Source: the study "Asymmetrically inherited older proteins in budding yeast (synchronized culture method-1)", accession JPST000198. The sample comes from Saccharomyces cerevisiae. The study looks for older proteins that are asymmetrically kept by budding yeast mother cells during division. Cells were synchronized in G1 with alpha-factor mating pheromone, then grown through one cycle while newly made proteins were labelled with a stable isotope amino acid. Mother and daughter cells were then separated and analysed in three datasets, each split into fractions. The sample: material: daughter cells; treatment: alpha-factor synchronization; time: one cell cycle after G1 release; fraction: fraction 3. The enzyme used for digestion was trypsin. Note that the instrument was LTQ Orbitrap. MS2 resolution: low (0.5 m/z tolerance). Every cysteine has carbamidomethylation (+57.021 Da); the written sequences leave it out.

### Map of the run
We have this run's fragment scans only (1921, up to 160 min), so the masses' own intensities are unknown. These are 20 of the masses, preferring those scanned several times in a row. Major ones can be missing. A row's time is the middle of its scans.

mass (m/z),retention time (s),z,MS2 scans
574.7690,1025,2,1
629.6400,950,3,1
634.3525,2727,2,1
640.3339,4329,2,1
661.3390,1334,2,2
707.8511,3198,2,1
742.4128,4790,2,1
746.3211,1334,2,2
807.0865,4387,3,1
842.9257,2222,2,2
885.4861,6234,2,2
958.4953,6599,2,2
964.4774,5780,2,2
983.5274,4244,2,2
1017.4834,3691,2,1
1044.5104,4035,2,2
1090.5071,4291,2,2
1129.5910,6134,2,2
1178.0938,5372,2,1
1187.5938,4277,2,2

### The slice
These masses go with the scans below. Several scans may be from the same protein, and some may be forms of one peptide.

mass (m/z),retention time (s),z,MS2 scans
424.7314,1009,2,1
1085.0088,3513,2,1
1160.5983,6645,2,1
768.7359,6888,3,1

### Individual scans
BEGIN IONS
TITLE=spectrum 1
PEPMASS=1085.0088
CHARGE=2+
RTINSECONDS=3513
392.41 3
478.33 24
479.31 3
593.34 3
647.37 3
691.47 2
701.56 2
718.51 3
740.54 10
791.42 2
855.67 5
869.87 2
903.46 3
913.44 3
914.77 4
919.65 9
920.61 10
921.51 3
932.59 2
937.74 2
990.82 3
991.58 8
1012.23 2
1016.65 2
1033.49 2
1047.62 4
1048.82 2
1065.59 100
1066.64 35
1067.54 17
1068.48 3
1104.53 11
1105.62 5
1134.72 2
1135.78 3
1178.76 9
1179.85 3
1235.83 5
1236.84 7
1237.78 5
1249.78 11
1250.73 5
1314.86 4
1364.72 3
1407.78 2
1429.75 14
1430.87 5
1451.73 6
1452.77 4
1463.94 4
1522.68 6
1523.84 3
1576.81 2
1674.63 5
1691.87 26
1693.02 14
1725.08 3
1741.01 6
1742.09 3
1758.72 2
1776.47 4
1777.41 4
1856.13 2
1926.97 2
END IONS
Proposed sequence: NKADSMASDAIPIDFDPYAK
Match confidence: firm, 99%
Protein: Coatomer subunit alpha (COP1, P53622)
Peak annotations: 1065.59 -> y(9), 1066.64 -> y(9) M+1, 1691.87 -> b(16), 478.33 -> y(4), 1429.75 -> b(14), 1693.02 -> b(16) M+1, 1249.78 -> y(11), 1104.53 -> b(11), 920.61 -> b(9), 740.54 -> y(6), 919.65 -> y(17)-H2O++, 1178.76 -> y(10), 991.58 -> b(10), 1451.73 -> y(13), 1741.01 -> y(16), 1250.73 -> y(11) M+1, 1105.62 -> b(11) M+1, 855.67 -> y(7), 1430.87 -> b(14) M+1, 1047.62 -> y(9)-H2O, 1314.86 -> b(13), 1452.77 -> y(13) M+1, 718.51 -> b(7), 1364.72 -> y(12), 593.34 -> y(5), 921.51 -> b(9) M+1, 479.31 -> y(4) M+1, 1179.85 -> y(10) M+1, 1742.09 -> y(16) M+1, 647.37 -> b(6), 903.46 -> b(9)-NH3, 701.56 -> b(7)-NH3, 1926.97 -> y(18), 1576.81 -> b(15), 1856.13 -> y(17)

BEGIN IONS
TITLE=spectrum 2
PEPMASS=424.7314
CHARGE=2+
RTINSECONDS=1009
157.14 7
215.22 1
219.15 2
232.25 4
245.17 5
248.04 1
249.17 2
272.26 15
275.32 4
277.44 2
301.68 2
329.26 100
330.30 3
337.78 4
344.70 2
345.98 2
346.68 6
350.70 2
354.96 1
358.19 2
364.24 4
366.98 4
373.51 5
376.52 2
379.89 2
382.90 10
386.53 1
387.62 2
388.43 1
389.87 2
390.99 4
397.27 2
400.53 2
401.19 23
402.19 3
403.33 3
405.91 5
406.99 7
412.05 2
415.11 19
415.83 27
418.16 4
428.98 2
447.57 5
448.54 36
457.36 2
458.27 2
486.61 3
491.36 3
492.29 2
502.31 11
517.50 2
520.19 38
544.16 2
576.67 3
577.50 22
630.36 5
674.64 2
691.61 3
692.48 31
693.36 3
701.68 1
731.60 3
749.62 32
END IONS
Proposed sequence: VGDELPGR[Label:13C(6)]
Match confidence: good, 95%
Protein: rRNA biogenesis protein RRP5 (RRP5, Q05022)
Peak annotations: 448.54 -> y(4), 749.62 -> y(7), 692.48 -> y(6), 415.83 -> precursor-H2O++, 401.19 -> b(4), 577.50 -> y(5), 272.26 -> b(3), 157.14 -> b(2), 402.19 -> b(4) M+1, 693.36 -> y(6) M+1, 731.60 -> y(7)-H2O

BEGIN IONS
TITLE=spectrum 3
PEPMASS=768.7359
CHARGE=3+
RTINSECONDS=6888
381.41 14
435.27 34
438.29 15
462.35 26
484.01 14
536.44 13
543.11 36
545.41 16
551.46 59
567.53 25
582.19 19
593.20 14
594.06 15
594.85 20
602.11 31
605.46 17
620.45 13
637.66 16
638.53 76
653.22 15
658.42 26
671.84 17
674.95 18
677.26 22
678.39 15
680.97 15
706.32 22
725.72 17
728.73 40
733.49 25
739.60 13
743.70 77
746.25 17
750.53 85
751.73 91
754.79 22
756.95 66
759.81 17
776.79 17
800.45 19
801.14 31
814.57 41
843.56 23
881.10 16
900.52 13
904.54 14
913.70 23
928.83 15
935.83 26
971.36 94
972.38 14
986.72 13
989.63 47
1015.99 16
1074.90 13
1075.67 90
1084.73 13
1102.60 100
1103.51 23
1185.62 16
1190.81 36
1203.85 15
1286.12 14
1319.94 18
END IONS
Proposed sequence: EMAFNLLGLLTPEVVELCQK
Match confidence: firm, 99%
Protein: Fatty acid synthase subunit alpha (FAS2, P19097)
Peak annotations: 1102.60 -> b(10), 743.70 -> y(13)++, 551.46 -> y(9)++ or b(10)++, 989.63 -> b(9), 814.57 -> b(15)++, 543.11 -> b(10)-H2O++, 435.27 -> y(3), 602.11 -> y(10)++, 658.42 -> y(11)++, 935.83 -> b(17)++, 1103.51 -> b(10) M+1, 913.70 -> y(16)++, 677.26 -> y(5), 706.32 -> b(6), 1185.62 -> b(11)-H2O or y(10)-NH3, 438.29 -> y(7)++, 1203.85 -> b(11), 593.20 -> b(5)

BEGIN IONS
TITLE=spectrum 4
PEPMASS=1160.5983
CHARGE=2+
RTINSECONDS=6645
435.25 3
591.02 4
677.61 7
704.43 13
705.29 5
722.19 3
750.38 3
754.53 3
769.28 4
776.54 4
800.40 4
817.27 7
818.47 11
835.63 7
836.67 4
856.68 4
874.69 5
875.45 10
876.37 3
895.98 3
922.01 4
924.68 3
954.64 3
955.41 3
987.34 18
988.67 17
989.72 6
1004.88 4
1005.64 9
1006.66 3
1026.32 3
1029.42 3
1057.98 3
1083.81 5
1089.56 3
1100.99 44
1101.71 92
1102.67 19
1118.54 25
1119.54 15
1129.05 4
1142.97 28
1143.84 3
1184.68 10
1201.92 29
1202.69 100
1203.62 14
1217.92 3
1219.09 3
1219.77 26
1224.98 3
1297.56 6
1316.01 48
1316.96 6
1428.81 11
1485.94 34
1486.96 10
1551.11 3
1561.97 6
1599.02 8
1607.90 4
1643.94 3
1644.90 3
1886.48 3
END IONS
Relative to scan 3, the neutral mass is about 16.00 Da heavier. Shared peaks include scan 3's y(3) and y(5). Shifted by that mass: scan 3's b(9) to 1005.64, b(10) to 1118.54, b(11) to 1219.77.
Proposed sequence: EM[Oxidation]AFNLLGLLTPEVVELCQK
Match confidence: firm, 99%
Protein: Fatty acid synthase subunit alpha (FAS2, P19097)
Peak annotations: 1202.69 -> y(10), 1101.71 -> y(9), 1316.01 -> y(11), 1485.94 -> y(13), 1201.92 -> b(11)-H2O, 1219.77 -> b(11), 1118.54 -> b(10), 1102.67 -> y(9) M+1, 987.34 -> y(17)++, 988.67 -> b(9)-NH3, 1119.54 -> b(10) M+1, 1203.62 -> y(10) M+1, 704.43 -> b(6)-H2O, 818.47 -> b(7)-NH3, 1428.81 -> y(12) or b(13)-NH3, 1486.96 -> y(13) M+1, 1184.68 -> y(10)-H2O, 875.45 -> y(7) or b(8)-NH3, 1005.64 -> b(9), 1599.02 -> y(14), 677.61 -> y(5), 835.63 -> b(7), 989.72 -> b(9)-NH3 M+1, 874.69 -> b(8)-H2O, 1083.81 -> y(9)-H2O, 836.67 -> b(7) M+1, 856.68 -> y(15)++, 776.54 -> y(6), 1004.88 -> y(8), 1643.94 -> b(15), 1006.66 -> b(9) M+1, 1644.90 -> b(15) M+1, 435.25 -> y(3)

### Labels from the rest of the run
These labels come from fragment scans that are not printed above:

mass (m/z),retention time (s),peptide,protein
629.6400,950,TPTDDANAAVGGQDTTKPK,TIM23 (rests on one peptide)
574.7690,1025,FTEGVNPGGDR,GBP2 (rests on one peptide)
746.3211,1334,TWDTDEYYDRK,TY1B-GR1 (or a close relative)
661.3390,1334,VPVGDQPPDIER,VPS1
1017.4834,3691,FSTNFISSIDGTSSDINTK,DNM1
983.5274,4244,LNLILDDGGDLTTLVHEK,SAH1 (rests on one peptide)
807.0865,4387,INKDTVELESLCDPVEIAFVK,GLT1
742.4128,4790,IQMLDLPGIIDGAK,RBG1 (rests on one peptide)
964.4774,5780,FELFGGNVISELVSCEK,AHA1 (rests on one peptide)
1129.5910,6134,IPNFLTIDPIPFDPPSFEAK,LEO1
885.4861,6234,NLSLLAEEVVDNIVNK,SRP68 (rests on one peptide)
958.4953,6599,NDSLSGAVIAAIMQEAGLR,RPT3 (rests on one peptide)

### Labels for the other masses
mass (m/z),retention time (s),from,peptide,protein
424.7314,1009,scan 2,VGDELPGR[Label:13C(6)],RRP5
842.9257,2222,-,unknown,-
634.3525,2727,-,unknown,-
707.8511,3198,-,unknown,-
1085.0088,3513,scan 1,NKADSMASDAIPIDFDPYAK,COP1
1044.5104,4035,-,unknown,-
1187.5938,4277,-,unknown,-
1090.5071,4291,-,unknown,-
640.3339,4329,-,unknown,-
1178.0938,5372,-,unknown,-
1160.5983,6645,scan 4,EM[Oxidation]AFNLLGLLTPEVVELCQK,FAS2
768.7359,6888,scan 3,EMAFNLLGLLTPEVVELCQK,FAS2